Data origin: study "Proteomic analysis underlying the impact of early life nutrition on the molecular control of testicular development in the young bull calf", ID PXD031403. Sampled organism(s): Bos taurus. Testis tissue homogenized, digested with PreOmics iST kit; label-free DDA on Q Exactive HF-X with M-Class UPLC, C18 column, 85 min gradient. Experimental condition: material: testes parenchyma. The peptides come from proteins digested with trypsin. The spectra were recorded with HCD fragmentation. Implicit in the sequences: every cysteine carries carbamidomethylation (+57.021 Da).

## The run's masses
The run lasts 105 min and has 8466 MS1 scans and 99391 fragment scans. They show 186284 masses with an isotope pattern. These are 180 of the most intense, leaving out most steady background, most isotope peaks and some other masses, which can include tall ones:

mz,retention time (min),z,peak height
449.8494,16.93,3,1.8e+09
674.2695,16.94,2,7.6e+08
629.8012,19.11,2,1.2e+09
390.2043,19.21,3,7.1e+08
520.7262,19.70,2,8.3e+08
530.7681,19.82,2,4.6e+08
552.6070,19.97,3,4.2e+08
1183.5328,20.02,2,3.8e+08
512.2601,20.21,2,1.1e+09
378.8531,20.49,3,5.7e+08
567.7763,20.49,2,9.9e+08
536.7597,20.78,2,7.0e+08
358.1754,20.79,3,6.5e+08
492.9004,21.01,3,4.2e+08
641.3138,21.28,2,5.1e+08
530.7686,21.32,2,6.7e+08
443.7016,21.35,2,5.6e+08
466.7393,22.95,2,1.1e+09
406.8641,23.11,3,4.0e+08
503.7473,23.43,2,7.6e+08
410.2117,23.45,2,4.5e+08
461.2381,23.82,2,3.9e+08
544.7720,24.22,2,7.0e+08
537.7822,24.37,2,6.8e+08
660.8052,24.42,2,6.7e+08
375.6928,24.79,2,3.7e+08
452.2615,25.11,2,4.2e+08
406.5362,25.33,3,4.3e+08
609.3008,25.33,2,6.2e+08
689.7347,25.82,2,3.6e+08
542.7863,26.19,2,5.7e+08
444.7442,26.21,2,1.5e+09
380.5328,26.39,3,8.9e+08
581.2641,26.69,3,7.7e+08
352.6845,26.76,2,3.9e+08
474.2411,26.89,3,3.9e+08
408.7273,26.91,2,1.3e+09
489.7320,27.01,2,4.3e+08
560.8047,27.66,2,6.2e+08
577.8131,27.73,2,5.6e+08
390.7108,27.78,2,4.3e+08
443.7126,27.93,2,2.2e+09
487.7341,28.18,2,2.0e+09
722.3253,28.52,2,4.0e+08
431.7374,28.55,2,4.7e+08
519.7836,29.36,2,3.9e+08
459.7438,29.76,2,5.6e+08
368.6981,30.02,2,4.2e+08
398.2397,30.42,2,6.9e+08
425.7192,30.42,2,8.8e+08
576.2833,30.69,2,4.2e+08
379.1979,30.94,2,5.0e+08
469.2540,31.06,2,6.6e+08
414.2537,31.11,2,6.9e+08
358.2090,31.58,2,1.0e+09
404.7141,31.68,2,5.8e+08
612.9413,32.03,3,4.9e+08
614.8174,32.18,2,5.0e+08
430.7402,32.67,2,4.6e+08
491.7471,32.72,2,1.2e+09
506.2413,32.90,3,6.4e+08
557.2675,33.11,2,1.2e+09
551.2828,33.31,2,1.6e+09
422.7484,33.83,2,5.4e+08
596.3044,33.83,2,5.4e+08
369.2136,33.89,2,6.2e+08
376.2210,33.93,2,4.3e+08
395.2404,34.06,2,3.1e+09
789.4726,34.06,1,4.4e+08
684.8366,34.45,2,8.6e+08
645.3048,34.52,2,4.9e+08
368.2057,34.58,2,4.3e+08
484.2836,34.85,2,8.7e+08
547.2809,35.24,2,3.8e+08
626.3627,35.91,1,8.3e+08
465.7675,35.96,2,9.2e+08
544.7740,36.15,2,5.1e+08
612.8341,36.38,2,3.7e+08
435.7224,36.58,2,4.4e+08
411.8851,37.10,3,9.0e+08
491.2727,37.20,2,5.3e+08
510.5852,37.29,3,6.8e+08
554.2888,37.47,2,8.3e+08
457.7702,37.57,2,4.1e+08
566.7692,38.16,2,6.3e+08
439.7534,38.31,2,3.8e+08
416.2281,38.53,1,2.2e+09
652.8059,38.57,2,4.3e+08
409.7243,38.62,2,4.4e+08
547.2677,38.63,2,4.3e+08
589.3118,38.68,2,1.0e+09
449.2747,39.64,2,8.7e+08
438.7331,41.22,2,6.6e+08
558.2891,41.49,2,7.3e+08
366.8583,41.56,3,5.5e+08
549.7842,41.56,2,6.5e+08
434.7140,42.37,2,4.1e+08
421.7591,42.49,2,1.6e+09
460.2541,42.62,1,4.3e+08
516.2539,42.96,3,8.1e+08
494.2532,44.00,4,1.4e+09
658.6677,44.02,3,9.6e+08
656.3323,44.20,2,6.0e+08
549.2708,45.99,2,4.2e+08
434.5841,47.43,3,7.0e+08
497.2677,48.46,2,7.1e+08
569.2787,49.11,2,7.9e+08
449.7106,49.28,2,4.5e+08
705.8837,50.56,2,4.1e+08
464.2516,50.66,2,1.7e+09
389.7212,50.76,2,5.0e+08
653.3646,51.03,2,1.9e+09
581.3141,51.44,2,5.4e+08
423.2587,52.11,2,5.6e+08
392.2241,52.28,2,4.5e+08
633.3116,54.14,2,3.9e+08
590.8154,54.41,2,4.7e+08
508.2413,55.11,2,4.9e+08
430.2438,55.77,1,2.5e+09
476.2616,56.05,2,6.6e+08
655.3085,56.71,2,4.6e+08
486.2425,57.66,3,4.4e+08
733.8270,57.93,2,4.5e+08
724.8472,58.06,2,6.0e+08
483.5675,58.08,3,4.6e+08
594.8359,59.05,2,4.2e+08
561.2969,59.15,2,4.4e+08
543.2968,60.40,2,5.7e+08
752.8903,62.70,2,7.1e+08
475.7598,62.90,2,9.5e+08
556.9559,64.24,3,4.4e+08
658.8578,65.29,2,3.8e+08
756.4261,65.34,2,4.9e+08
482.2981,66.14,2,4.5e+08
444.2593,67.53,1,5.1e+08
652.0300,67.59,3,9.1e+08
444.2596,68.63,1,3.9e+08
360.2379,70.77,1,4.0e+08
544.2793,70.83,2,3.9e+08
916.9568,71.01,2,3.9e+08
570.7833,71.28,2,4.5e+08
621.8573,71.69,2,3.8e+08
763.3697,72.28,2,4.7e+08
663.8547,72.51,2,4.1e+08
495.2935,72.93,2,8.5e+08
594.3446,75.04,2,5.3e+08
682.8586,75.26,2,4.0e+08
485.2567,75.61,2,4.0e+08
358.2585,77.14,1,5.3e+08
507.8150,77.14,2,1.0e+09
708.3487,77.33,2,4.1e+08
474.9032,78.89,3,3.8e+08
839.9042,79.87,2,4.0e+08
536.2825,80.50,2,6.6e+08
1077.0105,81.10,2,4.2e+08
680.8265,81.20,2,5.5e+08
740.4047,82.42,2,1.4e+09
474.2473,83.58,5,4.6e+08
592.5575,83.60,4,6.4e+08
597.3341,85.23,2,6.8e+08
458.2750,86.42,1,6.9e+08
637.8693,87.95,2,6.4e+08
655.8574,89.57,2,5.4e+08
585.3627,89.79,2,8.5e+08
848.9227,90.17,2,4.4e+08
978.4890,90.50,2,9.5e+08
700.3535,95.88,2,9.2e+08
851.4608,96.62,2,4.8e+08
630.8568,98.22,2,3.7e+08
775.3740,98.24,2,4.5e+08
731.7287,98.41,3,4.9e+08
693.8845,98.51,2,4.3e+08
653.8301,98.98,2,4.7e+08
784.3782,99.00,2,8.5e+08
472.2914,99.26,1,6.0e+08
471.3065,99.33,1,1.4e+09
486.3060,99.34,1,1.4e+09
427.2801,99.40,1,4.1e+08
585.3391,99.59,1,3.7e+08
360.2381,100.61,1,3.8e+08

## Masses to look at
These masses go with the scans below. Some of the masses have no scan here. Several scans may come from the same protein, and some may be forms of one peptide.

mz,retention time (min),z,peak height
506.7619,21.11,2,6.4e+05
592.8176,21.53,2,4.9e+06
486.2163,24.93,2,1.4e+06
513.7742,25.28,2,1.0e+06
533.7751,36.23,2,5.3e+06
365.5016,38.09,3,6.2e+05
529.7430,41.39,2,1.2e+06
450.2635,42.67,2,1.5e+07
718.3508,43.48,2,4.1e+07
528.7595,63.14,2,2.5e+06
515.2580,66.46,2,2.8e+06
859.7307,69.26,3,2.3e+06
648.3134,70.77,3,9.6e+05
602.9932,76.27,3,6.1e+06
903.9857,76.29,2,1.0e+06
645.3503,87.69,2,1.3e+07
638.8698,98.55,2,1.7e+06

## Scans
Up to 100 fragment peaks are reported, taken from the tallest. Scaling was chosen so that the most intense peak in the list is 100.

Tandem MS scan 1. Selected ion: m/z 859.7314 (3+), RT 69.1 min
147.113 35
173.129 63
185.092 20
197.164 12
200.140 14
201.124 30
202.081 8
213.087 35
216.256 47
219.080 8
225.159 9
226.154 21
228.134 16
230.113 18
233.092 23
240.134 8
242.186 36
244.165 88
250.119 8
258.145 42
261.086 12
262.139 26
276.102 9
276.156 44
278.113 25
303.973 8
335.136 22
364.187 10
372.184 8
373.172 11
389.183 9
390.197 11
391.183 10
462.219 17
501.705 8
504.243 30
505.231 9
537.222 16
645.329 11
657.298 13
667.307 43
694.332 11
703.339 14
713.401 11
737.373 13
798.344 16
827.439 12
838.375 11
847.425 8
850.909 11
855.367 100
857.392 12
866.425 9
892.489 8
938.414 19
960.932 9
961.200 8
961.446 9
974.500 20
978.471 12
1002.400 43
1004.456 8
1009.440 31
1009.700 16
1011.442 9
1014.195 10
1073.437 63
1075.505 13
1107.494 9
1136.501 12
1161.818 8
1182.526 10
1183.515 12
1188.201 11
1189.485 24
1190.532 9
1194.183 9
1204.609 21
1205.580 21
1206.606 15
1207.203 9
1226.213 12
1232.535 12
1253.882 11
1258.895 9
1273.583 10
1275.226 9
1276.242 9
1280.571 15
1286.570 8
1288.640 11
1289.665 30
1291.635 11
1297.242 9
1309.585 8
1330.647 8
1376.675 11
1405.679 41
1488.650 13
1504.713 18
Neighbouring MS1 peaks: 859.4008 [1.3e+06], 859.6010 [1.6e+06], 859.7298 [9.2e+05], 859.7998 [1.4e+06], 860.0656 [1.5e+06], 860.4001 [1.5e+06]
Identified fragments: 147.113 -> y(1) +K | 262.139 -> y(2) +D | 390.197 -> y(3) +Q | 504.243 -> y(4) +N | 667.307 -> y(5) +Y | 798.344 -> y(6) +M | 855.367 -> y(7) +G | 1002.400 -> y(8) +M[+15.9949] | 501.705 -> y(8)^2+ | 1073.437 -> y(9) +A | 537.222 -> y(9)^2+ | 1107.494 -> y(20)^2+ | 201.124 -> b(2) +TV | 364.187 -> b(3) +Y | 713.401 -> b(6) +LVH | 827.439 -> b(7) +N | 974.500 -> b(8) +F | 1204.609 -> b(10) +TE | 1291.635 -> b(11) +S | 1405.679 -> b(13) +GG | 703.339 -> b(13)^2+ | 372.184 -> y(3)-18 | 373.172 -> y(3)-17 | 1009.440 -> y(9)-64 | 1309.585 -> y(13)-64 | 1075.505 -> y(20)-64^2+ | 1330.647 -> b(12)-18 | 694.332 -> b(13)-18^2+ | 173.129 -> a(2) | 202.081 -> SGG internal | 228.134 -> GVA internal | 276.102 -> AM[+15.9949]G internal
Best match: TVYLVHNFTESGGVAM[+15.9949]GMYNQDK
ID confidence: 99%

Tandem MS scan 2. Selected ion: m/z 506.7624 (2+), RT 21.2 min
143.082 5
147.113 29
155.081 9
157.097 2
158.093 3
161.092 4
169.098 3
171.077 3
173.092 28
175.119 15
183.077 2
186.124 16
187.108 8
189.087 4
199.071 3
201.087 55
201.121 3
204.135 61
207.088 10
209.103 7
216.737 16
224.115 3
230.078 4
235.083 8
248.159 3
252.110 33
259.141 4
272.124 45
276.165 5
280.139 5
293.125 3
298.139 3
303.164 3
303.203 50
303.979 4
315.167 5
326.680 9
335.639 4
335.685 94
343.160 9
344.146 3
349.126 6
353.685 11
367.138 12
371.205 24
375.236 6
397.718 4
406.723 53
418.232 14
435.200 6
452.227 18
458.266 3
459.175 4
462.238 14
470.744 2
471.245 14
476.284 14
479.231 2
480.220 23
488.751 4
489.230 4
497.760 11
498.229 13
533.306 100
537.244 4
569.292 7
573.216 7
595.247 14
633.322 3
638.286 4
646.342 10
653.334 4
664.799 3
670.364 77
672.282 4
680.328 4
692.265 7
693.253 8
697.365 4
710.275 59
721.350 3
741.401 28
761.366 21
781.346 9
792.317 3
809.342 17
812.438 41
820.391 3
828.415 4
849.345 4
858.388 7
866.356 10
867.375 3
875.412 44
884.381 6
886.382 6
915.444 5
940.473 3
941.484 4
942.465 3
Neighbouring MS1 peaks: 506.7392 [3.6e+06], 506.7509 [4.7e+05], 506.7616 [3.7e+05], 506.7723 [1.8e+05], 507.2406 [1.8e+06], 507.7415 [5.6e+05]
Identified fragments: 175.119 -> y(1) +R | 276.165 -> y(2) +T | 375.236 -> y(3) +V | 476.284 -> y(4) +T | 533.306 -> y(5) +G | 670.364 -> y(6) +H | 335.685 -> y(6)^2+ | 741.401 -> y(7) +A | 371.205 -> y(7)^2+ | 812.438 -> y(8) +A | 406.723 -> y(8)^2+ | 941.484 -> y(9) +E | 471.245 -> y(9)^2+ | 201.087 -> b(2) +AE | 272.124 -> b(3) +A | 343.160 -> b(4) +A | 480.220 -> b(5) +H | 537.244 -> b(6) +G | 638.286 -> b(7) +T | 158.093 -> y(1)-17 | 259.141 -> y(2)-17 | 653.334 -> y(6)-17 | 326.680 -> y(6)-18^2+ | 397.718 -> y(8)-18^2+ | 462.238 -> y(9)-18^2+ | 183.077 -> b(2)-18 | 820.391 -> b(9)-18 | 173.092 -> a(2) | 315.167 -> a(4) | 452.227 -> a(5) | 497.760 -> parent-18^2+ | 143.082 -> AA internal | 209.103 -> AH internal | 280.139 -> AAH internal
Best match: AEAAHGTVTR
ID confidence: 99%

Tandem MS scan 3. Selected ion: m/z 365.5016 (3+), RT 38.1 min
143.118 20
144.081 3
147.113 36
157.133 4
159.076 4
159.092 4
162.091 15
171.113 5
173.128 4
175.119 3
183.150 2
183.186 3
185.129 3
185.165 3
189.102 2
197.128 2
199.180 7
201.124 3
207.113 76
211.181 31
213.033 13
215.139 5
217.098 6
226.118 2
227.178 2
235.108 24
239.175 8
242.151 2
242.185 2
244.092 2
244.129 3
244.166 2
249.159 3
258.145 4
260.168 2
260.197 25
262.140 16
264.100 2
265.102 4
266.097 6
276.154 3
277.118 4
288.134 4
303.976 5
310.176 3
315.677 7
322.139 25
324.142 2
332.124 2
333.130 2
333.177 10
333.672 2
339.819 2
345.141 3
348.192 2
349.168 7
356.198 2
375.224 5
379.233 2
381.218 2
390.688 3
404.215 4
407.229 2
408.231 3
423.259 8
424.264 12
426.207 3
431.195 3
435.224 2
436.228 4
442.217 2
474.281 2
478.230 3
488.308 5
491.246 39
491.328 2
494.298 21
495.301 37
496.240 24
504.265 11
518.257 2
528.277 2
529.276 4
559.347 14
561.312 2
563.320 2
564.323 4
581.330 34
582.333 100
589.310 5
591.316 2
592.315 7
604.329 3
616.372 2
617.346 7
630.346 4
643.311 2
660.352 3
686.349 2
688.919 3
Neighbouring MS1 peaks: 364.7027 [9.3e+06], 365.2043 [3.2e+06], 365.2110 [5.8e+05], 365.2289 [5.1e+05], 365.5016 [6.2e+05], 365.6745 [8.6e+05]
Identified fragments: 147.113 -> y(1) +K | 381.218 -> y(3) +SF | 528.277 -> y(4) +F | 333.177 -> y(5)^2+ +H | 390.688 -> y(6)^2+ +D | 426.207 -> y(7)^2+ +A | 244.092 -> b(2) +DQ
Best match: DQADHFSFK
ID confidence: 90%

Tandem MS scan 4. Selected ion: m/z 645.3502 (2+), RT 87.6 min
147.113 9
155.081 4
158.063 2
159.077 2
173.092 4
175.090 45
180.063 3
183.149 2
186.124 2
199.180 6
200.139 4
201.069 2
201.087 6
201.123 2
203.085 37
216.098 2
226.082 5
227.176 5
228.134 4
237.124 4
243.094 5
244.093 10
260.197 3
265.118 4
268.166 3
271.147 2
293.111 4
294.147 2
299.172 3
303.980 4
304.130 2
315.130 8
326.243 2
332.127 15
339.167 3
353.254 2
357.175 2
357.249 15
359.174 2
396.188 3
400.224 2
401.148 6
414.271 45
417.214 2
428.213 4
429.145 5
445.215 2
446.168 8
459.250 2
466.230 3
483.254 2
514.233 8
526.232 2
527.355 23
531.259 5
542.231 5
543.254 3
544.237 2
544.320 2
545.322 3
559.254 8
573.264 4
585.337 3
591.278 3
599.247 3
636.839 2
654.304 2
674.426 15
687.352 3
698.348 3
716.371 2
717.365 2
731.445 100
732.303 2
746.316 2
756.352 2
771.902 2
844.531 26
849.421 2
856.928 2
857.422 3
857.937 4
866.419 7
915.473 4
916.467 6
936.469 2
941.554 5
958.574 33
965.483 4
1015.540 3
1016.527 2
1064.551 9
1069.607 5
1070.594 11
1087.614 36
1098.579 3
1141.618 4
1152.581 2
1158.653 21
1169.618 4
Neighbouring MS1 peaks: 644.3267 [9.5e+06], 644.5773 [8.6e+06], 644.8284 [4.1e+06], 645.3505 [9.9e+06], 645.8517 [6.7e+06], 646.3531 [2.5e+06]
Identified fragments: 147.113 -> y(1) +K | 260.197 -> y(2) +L | 357.249 -> y(3) +P | 414.271 -> y(4) +G | 527.355 -> y(5) +L | 674.426 -> y(6) +F | 731.445 -> y(7) +G | 844.531 -> y(8) +L | 958.574 -> y(9) +N | 1087.614 -> y(10) +E | 1158.653 -> y(11) +A | 203.085 -> b(2) +MA | 332.127 -> b(3) +E | 446.168 -> b(4) +N | 559.254 -> b(5) +L | 941.554 -> y(9)-17 | 1069.607 -> y(10)-18 | 1070.594 -> y(10)-17 | 1141.618 -> y(11)-17 | 429.145 -> b(4)-17 | 542.231 -> b(5)-17 | 599.247 -> b(6)-17 | 746.316 -> b(7)-17 | 175.090 -> a(2) | 304.130 -> a(3) | 531.259 -> a(5) | 636.839 -> parent-17^2+ | 155.081 -> GP internal | 173.092 -> AE-28 internal | 200.139 -> NL-28 internal | 201.087 -> AE internal | 216.098 -> EN-28 internal | 226.082 -> EN-18 internal | 228.134 -> NL internal | 244.093 -> EN internal | 268.166 -> LGP internal | 315.130 -> AEN internal | 339.167 -> ENL-18 internal | 357.175 -> ENL internal | 428.213 -> AENL internal
Best match: MAENLGFLGPLK
ID confidence: 99%
Looks chimeric with: QGLYELSAGNFELHVAQGDHFIK/4 at m/z 644.07, with 299.172 -> b(3) | 544.320 -> y(4) | 591.278 -> b(5) | 716.371 -> y(6) | 915.473 -> y(8)

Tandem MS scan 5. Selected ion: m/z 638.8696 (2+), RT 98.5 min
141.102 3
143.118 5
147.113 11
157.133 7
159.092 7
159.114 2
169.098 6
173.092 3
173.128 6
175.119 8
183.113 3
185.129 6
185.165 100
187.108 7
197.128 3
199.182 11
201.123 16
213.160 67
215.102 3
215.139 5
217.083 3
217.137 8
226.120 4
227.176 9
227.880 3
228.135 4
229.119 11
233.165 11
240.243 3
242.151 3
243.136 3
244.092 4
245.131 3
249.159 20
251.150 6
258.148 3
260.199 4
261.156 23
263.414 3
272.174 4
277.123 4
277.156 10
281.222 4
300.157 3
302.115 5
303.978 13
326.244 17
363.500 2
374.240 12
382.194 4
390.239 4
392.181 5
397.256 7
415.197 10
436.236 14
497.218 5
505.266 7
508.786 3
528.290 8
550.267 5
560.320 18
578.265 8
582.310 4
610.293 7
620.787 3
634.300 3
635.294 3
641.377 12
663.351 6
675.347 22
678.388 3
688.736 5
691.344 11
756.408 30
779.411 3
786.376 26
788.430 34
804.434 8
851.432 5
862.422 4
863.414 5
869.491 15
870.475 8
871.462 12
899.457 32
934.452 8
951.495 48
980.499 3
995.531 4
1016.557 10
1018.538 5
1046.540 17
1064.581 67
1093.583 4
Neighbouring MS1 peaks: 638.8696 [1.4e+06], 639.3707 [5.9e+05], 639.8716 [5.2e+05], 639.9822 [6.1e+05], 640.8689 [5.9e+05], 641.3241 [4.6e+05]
Identified fragments: 147.113 -> y(1) +K | 261.156 -> y(2) +N | 374.240 -> y(3) +I | 560.320 -> y(4) +W | 675.347 -> y(5) +D | 788.430 -> y(6) +L | 951.495 -> y(7) +Y | 1064.581 -> y(8) +L | 213.160 -> b(2) +VI | 326.244 -> b(3) +L | 185.165 -> a(2) | 199.182 -> IL-28 internal | 201.123 -> LD-28 internal | 227.176 -> IL internal | 228.135 -> IN internal | 229.119 -> LD internal | 249.159 -> LY-28 internal | 277.156 -> LY internal | 302.115 -> DW internal | 390.239 -> ILY internal | 392.181 -> YLD internal | 415.197 -> LDW internal | 505.266 -> LYLD internal | 578.265 -> YLDW internal | 159.092 -> imm(W)
Best match: VILYLDWINK
ID confidence: 99%

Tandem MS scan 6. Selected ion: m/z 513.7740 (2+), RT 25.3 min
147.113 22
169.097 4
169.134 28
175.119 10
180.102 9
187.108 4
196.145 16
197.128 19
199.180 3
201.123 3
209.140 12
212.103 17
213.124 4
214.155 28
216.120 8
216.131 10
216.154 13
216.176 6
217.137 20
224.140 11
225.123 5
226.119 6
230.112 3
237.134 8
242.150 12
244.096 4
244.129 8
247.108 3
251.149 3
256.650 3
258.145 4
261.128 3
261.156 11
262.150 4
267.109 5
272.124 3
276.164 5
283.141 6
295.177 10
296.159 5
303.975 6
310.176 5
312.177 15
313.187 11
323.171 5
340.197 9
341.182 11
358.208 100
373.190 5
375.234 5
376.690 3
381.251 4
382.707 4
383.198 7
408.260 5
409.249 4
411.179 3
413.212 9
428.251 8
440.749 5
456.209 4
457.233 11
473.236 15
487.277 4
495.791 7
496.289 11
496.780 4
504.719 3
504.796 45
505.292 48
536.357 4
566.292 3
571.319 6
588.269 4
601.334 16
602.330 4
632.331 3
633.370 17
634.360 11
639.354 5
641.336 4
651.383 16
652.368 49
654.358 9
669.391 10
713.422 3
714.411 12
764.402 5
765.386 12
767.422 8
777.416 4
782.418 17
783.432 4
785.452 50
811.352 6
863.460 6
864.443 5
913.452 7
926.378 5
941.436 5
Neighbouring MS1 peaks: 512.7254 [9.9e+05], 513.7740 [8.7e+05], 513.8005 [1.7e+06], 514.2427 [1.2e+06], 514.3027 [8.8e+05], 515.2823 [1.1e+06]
Identified fragments: 147.113 -> y(1) +K | 413.212 -> y(3) +HE | 654.358 -> y(5) +LQ | 782.418 -> y(6) +Q | 913.452 -> y(7) +M | 457.233 -> y(7)^2+ | 373.190 -> b(3) +LMQ | 258.145 -> y(2)-18 | 764.402 -> y(6)-18 | 765.386 -> y(6)-17 | 382.707 -> y(6)-18^2+ | 383.198 -> y(6)-17^2+ | 217.137 -> a(2)
Best match: LMQLQHEK
ID confidence: 90%
Looks chimeric with: QLALKDPNK/2 at m/z 513.80, with 242.150 -> b(2) | 261.156 -> y(2) | 313.187 -> b(3) | 358.208 -> y(3) | 473.236 -> y(4) | 601.334 -> y(5) | 669.391 -> b(6) | 714.411 -> y(6) | 785.452 -> y(7)

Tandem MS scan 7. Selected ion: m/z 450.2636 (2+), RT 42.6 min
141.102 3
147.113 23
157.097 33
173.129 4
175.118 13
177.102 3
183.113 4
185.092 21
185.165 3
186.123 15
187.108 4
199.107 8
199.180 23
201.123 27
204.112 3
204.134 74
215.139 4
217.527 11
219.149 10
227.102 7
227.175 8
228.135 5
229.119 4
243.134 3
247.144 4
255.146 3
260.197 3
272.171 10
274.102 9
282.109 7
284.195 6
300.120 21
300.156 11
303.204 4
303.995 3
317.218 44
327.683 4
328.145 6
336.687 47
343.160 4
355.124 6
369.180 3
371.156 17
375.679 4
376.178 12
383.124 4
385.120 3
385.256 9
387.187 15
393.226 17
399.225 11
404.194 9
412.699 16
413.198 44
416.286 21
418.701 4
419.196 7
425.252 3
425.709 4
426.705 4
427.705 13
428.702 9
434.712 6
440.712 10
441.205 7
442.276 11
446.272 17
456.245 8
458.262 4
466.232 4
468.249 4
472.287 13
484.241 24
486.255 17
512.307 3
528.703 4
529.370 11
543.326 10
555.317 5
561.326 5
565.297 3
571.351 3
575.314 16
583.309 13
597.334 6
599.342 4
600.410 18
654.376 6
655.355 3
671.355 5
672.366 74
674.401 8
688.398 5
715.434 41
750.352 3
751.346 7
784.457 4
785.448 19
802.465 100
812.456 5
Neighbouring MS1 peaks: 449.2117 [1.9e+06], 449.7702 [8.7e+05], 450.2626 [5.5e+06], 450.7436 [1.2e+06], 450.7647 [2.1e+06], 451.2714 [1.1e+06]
Identified fragments: 147.113 -> y(1) +K | 204.134 -> y(2) +G | 317.218 -> y(3) +L | 416.286 -> y(4) +V | 529.370 -> y(5) +L | 600.410 -> y(6) +A | 715.434 -> y(7) +D | 802.465 -> y(8) +S | 185.092 -> b(2) +PS | 300.120 -> b(3) +D | 371.156 -> b(4) +A | 484.241 -> b(5) +L | 583.309 -> b(6) +V | 186.123 -> y(2)-18 | 187.108 -> y(2)-17 | 784.457 -> y(8)-18 | 393.226 -> y(8)-17^2+ | 282.109 -> b(3)-18 | 466.232 -> b(5)-18 | 565.297 -> b(6)-18 | 157.097 -> a(2) | 343.160 -> a(4) | 456.245 -> a(5) | 555.317 -> a(6) | 274.102 -> SDA internal | 284.195 -> ALV internal | 300.156 -> DAL internal | 387.187 -> SDAL internal | 399.225 -> DALV internal
Best match: PSDALVLGK
ID confidence: 99%

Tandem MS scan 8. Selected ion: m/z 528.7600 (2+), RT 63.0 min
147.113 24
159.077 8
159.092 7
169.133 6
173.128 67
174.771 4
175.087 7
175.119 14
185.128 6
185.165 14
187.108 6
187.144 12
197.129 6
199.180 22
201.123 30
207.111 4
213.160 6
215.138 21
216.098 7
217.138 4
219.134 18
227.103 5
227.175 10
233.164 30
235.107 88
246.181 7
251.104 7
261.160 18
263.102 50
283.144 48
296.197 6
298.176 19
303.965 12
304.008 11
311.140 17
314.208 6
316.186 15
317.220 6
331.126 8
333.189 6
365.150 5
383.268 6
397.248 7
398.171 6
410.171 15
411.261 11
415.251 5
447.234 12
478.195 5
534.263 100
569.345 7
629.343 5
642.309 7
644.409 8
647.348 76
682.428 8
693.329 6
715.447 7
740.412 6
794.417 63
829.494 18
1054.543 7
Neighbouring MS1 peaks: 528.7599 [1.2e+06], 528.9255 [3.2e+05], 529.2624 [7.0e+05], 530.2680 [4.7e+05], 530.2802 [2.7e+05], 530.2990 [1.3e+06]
Identified fragments: 175.119 -> y(1) +R | 333.189 -> y(3) +AS | 447.234 -> y(4) +N | 534.263 -> y(5) +S | 647.348 -> y(6) +L | 794.417 -> y(7) +F | 263.102 -> b(2) +DF | 410.171 -> b(3) +F | 629.343 -> y(6)-18 | 235.107 -> a(2) | 159.077 -> AS internal | 173.128 -> LS-28 internal | 201.123 -> LS internal | 233.164 -> FL-28 internal | 261.160 -> FL internal
Best match: DFFLSNASR
ID confidence: 99%

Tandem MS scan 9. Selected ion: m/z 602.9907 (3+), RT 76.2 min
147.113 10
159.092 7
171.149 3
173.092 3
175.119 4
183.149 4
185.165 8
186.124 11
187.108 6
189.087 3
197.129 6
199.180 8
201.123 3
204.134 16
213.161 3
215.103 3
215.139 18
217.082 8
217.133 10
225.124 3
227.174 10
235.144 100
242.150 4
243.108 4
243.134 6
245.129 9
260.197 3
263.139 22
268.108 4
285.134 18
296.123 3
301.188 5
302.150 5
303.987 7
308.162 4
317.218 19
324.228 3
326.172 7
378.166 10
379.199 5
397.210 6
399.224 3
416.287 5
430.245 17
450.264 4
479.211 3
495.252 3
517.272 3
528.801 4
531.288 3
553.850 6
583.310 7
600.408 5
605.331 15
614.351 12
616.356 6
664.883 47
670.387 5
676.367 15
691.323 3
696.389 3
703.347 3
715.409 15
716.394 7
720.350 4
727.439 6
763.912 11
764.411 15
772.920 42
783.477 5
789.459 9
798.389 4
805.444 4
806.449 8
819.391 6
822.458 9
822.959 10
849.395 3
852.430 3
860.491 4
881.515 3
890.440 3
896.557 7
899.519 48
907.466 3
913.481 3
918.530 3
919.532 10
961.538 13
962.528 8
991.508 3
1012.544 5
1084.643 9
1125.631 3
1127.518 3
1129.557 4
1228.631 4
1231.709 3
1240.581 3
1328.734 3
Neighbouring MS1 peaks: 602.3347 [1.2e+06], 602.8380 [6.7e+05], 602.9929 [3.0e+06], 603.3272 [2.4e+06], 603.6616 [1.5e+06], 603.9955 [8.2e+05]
Against scan 7, this peptide measures about 907.44 Da heavier. The peaks in common include that scan's y(1), y(2), y(3), y(4) and y(6).
Identified fragments: 147.113 -> y(1) +K | 204.134 -> y(2) +G | 317.218 -> y(3) +L | 416.287 -> y(4) +V | 600.408 -> y(6) +AL | 899.519 -> y(9) +PSD | 450.264 -> y(9)^2+ | 1084.643 -> y(11) +GK | 1231.709 -> y(12) +F | 616.356 -> y(12)^2+ | 664.883 -> y(13)^2+ +P | 715.409 -> y(14)^2+ +T | 772.920 -> y(15)^2+ +D | 822.458 -> y(16)^2+ +V | 263.139 -> b(2) +YV | 378.166 -> b(3) +D | 479.211 -> b(4) +T | 186.124 -> y(2)-18 | 187.108 -> y(2)-17 | 881.515 -> y(9)-18 | 763.912 -> y(15)-18^2+ | 764.411 -> y(15)-17^2+ | 245.129 -> b(2)-18 | 890.440 -> b(8)-18 | 235.144 -> a(2) | 185.165 -> LV-28 internal | 189.087 -> DT-28 internal | 213.161 -> LV internal | 215.103 -> VD internal | 217.082 -> DT internal | 302.150 -> PFG internal | 399.224 -> DALV internal | 430.245 -> PFGK internal | 583.310 -> PSDALV internal | 822.959 -> y(16)^2+ M+1
Best match: YVDTPFGKPSDALVLGK
ID confidence: 99%

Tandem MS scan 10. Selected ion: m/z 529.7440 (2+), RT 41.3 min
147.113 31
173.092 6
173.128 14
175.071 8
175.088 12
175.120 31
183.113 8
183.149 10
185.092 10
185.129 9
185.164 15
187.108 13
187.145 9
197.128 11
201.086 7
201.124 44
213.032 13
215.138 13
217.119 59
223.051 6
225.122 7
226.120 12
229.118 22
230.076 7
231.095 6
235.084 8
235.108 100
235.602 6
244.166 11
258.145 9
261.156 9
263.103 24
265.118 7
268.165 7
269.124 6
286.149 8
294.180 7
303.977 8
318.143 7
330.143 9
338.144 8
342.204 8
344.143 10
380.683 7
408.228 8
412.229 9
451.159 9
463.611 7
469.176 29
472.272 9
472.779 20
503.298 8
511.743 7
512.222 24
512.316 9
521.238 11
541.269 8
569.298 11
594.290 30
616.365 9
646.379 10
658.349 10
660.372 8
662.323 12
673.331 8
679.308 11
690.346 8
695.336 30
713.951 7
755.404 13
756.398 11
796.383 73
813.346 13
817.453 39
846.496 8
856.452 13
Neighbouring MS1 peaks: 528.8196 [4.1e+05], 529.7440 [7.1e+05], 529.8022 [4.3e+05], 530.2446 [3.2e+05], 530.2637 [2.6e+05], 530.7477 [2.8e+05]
Identified fragments: 147.113 -> y(1) +K | 294.180 -> y(2) +F | 408.228 -> y(3) +N | 594.290 -> y(5) +GE | 695.336 -> y(6) +T | 796.383 -> y(7) +T | 263.103 -> b(2) +DF | 235.108 -> a(2)
Best match: DFTTGENFK
ID confidence: 99%

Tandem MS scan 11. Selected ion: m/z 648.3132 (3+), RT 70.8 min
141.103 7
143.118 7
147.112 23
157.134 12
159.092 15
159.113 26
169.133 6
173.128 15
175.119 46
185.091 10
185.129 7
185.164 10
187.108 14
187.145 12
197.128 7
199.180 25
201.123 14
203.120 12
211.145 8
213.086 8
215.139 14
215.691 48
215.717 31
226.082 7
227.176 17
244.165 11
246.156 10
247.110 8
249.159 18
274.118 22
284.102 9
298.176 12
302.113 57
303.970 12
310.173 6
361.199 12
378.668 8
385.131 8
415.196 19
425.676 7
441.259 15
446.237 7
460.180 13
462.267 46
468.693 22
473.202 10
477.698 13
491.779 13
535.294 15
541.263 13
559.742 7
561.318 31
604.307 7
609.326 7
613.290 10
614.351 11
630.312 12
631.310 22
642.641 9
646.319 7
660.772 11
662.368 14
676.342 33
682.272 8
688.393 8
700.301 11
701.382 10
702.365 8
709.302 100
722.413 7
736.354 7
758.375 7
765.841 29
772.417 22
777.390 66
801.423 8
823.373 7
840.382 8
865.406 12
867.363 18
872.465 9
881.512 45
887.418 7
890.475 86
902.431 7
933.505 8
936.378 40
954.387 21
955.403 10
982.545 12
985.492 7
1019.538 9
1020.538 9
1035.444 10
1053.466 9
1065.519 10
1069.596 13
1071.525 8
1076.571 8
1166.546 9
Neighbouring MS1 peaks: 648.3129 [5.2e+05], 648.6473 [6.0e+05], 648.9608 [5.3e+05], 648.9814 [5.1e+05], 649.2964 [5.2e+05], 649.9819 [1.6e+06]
Identified fragments: 175.119 -> y(1) +R | 361.199 -> y(2) +W | 561.318 -> y(4) +SL | 676.342 -> y(5) +D | 777.390 -> y(6) +T | 890.475 -> y(7) +L | 1076.571 -> y(9) +SV | 187.108 -> b(2) +SV | 682.272 -> b(6) | 867.363 -> b(8) +GQ | 954.387 -> b(9) +S | 477.698 -> b(9)^2+ | 1053.466 -> b(10) +V | 1166.546 -> b(11) +L | 872.465 -> y(7)-18 | 425.676 -> b(8)-17^2+ | 936.378 -> b(9)-18 | 468.693 -> b(9)-18^2+ | 1035.444 -> b(10)-18 | 159.113 -> a(2) | 642.641 -> parent-17^3+ | 159.092 -> imm(W)
Best match: SVEHNDGQSVLTDSLWR
ID confidence: 99%
Looks chimeric with: LISPLASPVDGVK/2 at m/z 648.38, with 147.112 -> y(1) | 227.176 -> b(2) | 614.351 -> y(6) | 701.382 -> y(7) | 772.417 -> y(8) | 1069.596 -> y(11)

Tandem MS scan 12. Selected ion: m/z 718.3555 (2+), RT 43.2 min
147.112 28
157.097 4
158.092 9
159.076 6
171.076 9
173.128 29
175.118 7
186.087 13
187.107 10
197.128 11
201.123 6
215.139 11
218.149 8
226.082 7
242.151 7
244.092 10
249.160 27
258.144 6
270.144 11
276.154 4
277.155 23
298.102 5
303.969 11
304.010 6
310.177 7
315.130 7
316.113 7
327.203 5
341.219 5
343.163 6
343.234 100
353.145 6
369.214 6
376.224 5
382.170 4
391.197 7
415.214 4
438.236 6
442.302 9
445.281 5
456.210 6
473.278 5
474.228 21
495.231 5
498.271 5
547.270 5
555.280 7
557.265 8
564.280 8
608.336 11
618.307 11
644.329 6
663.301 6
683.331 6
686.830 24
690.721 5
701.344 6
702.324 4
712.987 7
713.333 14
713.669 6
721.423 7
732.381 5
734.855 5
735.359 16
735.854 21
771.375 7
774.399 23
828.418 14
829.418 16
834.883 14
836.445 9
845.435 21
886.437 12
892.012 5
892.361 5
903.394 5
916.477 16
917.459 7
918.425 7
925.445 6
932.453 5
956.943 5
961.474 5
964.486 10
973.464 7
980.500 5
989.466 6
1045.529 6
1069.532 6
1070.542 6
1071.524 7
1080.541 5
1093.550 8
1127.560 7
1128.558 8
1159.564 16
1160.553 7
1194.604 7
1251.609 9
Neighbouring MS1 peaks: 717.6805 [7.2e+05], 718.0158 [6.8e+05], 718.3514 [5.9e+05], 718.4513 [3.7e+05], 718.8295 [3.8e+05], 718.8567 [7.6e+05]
Identified fragments: 147.112 -> y(1) +K | 218.149 -> y(2) +A | 547.270 -> y(5) +AEE | 618.307 -> y(6) +A | 774.399 -> y(8) +GV | 845.435 -> y(9) +A | 916.477 -> y(10) +A | 1045.529 -> y(11) +E | 1159.564 -> y(12) +N | 277.155 -> b(2) +YL | 391.197 -> b(3) +N | 201.123 -> y(2)-17 | 828.418 -> y(9)-17 | 1071.524 -> b(11)-18 | 249.160 -> a(2) | 242.151 -> VAA internal | 315.130 -> NEA internal
Best match: YLNEAAGVAAEEAK
ID confidence: 99%
Looks chimeric with: NAGTEQDLGIQYK/2 at m/z 718.86, with 186.087 -> b(2) | 310.177 -> y(2) | 438.236 -> y(3) | 608.336 -> y(5) | 721.423 -> y(6) | 836.445 -> y(7) | 1093.550 -> y(9) | 1194.604 -> y(10)

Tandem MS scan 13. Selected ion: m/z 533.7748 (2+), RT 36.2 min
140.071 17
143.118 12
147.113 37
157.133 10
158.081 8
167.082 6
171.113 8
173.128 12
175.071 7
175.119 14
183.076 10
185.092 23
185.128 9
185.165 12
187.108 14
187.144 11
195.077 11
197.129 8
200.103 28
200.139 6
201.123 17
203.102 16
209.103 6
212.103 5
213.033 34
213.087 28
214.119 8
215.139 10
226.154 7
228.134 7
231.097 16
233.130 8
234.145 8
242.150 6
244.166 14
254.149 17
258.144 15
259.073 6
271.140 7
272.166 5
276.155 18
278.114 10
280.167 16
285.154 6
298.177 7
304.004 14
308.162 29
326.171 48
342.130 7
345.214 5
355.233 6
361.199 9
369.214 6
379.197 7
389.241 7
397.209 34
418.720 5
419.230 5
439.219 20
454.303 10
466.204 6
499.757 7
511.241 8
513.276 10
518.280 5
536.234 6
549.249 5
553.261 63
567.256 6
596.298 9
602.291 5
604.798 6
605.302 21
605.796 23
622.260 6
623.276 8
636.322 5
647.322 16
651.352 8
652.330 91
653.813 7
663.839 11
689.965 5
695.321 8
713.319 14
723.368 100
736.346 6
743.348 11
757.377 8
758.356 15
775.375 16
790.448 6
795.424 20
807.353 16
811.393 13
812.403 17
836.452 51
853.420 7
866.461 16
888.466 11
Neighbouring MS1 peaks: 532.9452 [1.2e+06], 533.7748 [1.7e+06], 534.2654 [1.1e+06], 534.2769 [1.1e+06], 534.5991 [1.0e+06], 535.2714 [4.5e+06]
Identified fragments: 147.113 -> y(1) +K | 276.155 -> y(2) +E | 439.219 -> y(3) +Y | 553.261 -> y(4) +N | 652.330 -> y(5) +V | 723.368 -> y(6) +A | 836.452 -> y(7) +L | 231.097 -> b(2) +ET | 258.144 -> y(2)-18 | 536.234 -> y(4)-17 | 213.087 -> b(2)-18 | 326.171 -> b(3)-18 | 397.209 -> b(4)-18 | 203.102 -> a(2) | 285.154 -> AVN internal
Best match: ETLAVNYEK
ID confidence: 99%
Looks chimeric with: AHTSSTQLQEELEK/3 at m/z 534.27, with 209.103 -> b(2) | 389.241 -> y(3) | 518.280 -> y(4) | 647.322 -> y(5) | 713.319 -> b(7) | 888.466 -> y(7)

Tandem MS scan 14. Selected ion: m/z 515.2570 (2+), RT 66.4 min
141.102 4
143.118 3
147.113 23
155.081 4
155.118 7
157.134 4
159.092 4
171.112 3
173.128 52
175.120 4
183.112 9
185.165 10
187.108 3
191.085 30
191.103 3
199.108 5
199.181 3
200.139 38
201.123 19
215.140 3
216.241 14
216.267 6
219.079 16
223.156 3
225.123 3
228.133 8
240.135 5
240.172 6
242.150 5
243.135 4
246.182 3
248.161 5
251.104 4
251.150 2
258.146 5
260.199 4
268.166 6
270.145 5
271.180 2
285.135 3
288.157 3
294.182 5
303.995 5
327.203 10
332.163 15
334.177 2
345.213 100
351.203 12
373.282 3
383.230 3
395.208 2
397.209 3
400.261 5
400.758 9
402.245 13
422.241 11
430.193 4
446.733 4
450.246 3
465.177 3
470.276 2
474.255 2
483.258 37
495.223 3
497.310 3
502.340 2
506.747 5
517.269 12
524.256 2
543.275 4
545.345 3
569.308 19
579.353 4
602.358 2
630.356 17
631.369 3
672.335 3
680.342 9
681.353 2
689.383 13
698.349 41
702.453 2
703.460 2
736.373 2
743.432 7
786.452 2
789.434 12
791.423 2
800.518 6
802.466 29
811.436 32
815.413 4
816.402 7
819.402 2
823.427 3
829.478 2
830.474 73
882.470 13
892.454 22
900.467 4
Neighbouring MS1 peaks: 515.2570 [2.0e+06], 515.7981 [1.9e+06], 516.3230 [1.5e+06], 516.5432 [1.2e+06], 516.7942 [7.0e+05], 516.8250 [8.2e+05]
Identified fragments: 147.113 -> y(1) +K | 294.182 -> y(2) +F | 351.203 -> y(3) +G | 422.241 -> y(4) +A | 569.308 -> y(5) +F | 698.349 -> y(6) +E | 811.436 -> y(7) +I | 882.470 -> y(8) +A | 219.079 -> b(2) +M[+15.9949]A | 332.163 -> b(3) +I | 334.177 -> y(3)-17 | 680.342 -> y(6)-18 | 155.081 -> b(2)-64 | 268.166 -> b(3)-64 | 397.209 -> b(4)-64 | 672.335 -> b(7)-64 | 819.402 -> b(8)-64 | 191.085 -> a(2) | 483.258 -> parent-64^2+ | 506.747 -> parent-17^2+
Best match: M[+15.9949]AIEFAGFK
ID confidence: 99%

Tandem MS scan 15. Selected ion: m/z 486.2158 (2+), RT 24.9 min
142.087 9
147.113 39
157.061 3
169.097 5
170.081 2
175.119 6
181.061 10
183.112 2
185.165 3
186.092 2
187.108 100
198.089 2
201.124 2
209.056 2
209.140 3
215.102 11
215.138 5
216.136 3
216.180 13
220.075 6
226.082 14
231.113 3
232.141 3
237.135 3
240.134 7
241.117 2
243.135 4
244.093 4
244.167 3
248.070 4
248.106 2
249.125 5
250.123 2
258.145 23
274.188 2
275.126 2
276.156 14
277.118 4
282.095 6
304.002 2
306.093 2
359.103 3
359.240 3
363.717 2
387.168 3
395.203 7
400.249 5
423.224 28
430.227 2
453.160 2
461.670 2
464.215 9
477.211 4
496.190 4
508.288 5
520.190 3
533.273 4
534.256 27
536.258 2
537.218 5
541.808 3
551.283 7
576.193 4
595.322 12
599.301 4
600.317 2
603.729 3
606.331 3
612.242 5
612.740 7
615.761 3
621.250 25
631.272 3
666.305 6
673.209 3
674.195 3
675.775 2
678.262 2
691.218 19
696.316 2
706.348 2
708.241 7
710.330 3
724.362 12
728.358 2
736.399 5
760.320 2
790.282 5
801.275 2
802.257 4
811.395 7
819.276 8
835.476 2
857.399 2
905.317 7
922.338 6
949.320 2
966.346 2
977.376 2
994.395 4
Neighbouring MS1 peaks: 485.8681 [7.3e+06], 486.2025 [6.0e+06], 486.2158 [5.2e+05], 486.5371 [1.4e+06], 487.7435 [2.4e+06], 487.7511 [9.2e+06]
Identified fragments: 175.119 -> y(1) +R | 232.141 -> y(2) +G | 395.203 -> y(3) +Y | 508.288 -> y(4) +L | 595.322 -> y(5) +S | 724.362 -> y(6) +E | 811.395 -> y(7) +S | 248.070 -> b(2) +CS | 706.348 -> y(6)-18 | 359.103 -> b(3)-18 | 220.075 -> a(2) | 477.211 -> parent-18^2+
Best match: CSESLYGR
ID confidence: 90%

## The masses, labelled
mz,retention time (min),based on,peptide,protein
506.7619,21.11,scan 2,AEAAHGTVTR,IDH1 (or a close relative)
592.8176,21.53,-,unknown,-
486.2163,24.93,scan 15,CSESLYGR,FHL3
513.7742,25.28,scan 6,LMQLQHEK,CCDC6
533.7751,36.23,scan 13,ETLAVNYEK,CCDC6
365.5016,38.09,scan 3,DQADHFSFK,GTF3C1
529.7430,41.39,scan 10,DFTTGENFK,QSOX2
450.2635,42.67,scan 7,PSDALVLGK,MTAP
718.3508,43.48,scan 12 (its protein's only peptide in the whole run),YLNEAAGVAAEEAK,XRN1 (rests on one peptide)
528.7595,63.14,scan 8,DFFLSNASR,CAPN1
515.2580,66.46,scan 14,M[+15.9949]AIEFAGFK,CAPN1
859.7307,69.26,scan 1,TVYLVHNFTESGGVAM[+15.9949]GMYNQDK,IDH1
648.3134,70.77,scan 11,SVEHNDGQSVLTDSLWR,SNX4
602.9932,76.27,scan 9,YVDTPFGKPSDALVLGK,MTAP
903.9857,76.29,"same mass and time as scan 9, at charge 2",YVDTPFGKPSDALVLGK,MTAP
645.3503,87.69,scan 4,MAENLGFLGPLK,SUCLG2
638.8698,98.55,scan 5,VILYLDWINK,KLK1

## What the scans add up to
- Scans 1 and 2: 2 peptides of Isocitrate dehydrogenase [NADP] cytoplasmic (IDH1, Q9XSG3). These scans cover residues 165-187 and 305-314 of its 414 residues. 1 of the peptides could also come from a close relative.
- Scans 6 and 13: 2 peptides of Coiled-coil domain containing 6 (CCDC6, F1N091). These scans cover residues 131-139 and 152-159 of its 477 residues.
- Scans 7 and 9: 2 peptides of S-methyl-5'-thioadenosine phosphorylase (MTAP, Q3MHF7). These scans cover residues 33-49 of its 283 residues.
- Scans 8 and 14: 2 peptides of Calpain-1 catalytic subunit (CAPN1, Q27970). These scans cover residues 465-473 and 644-652 of its 716 residues.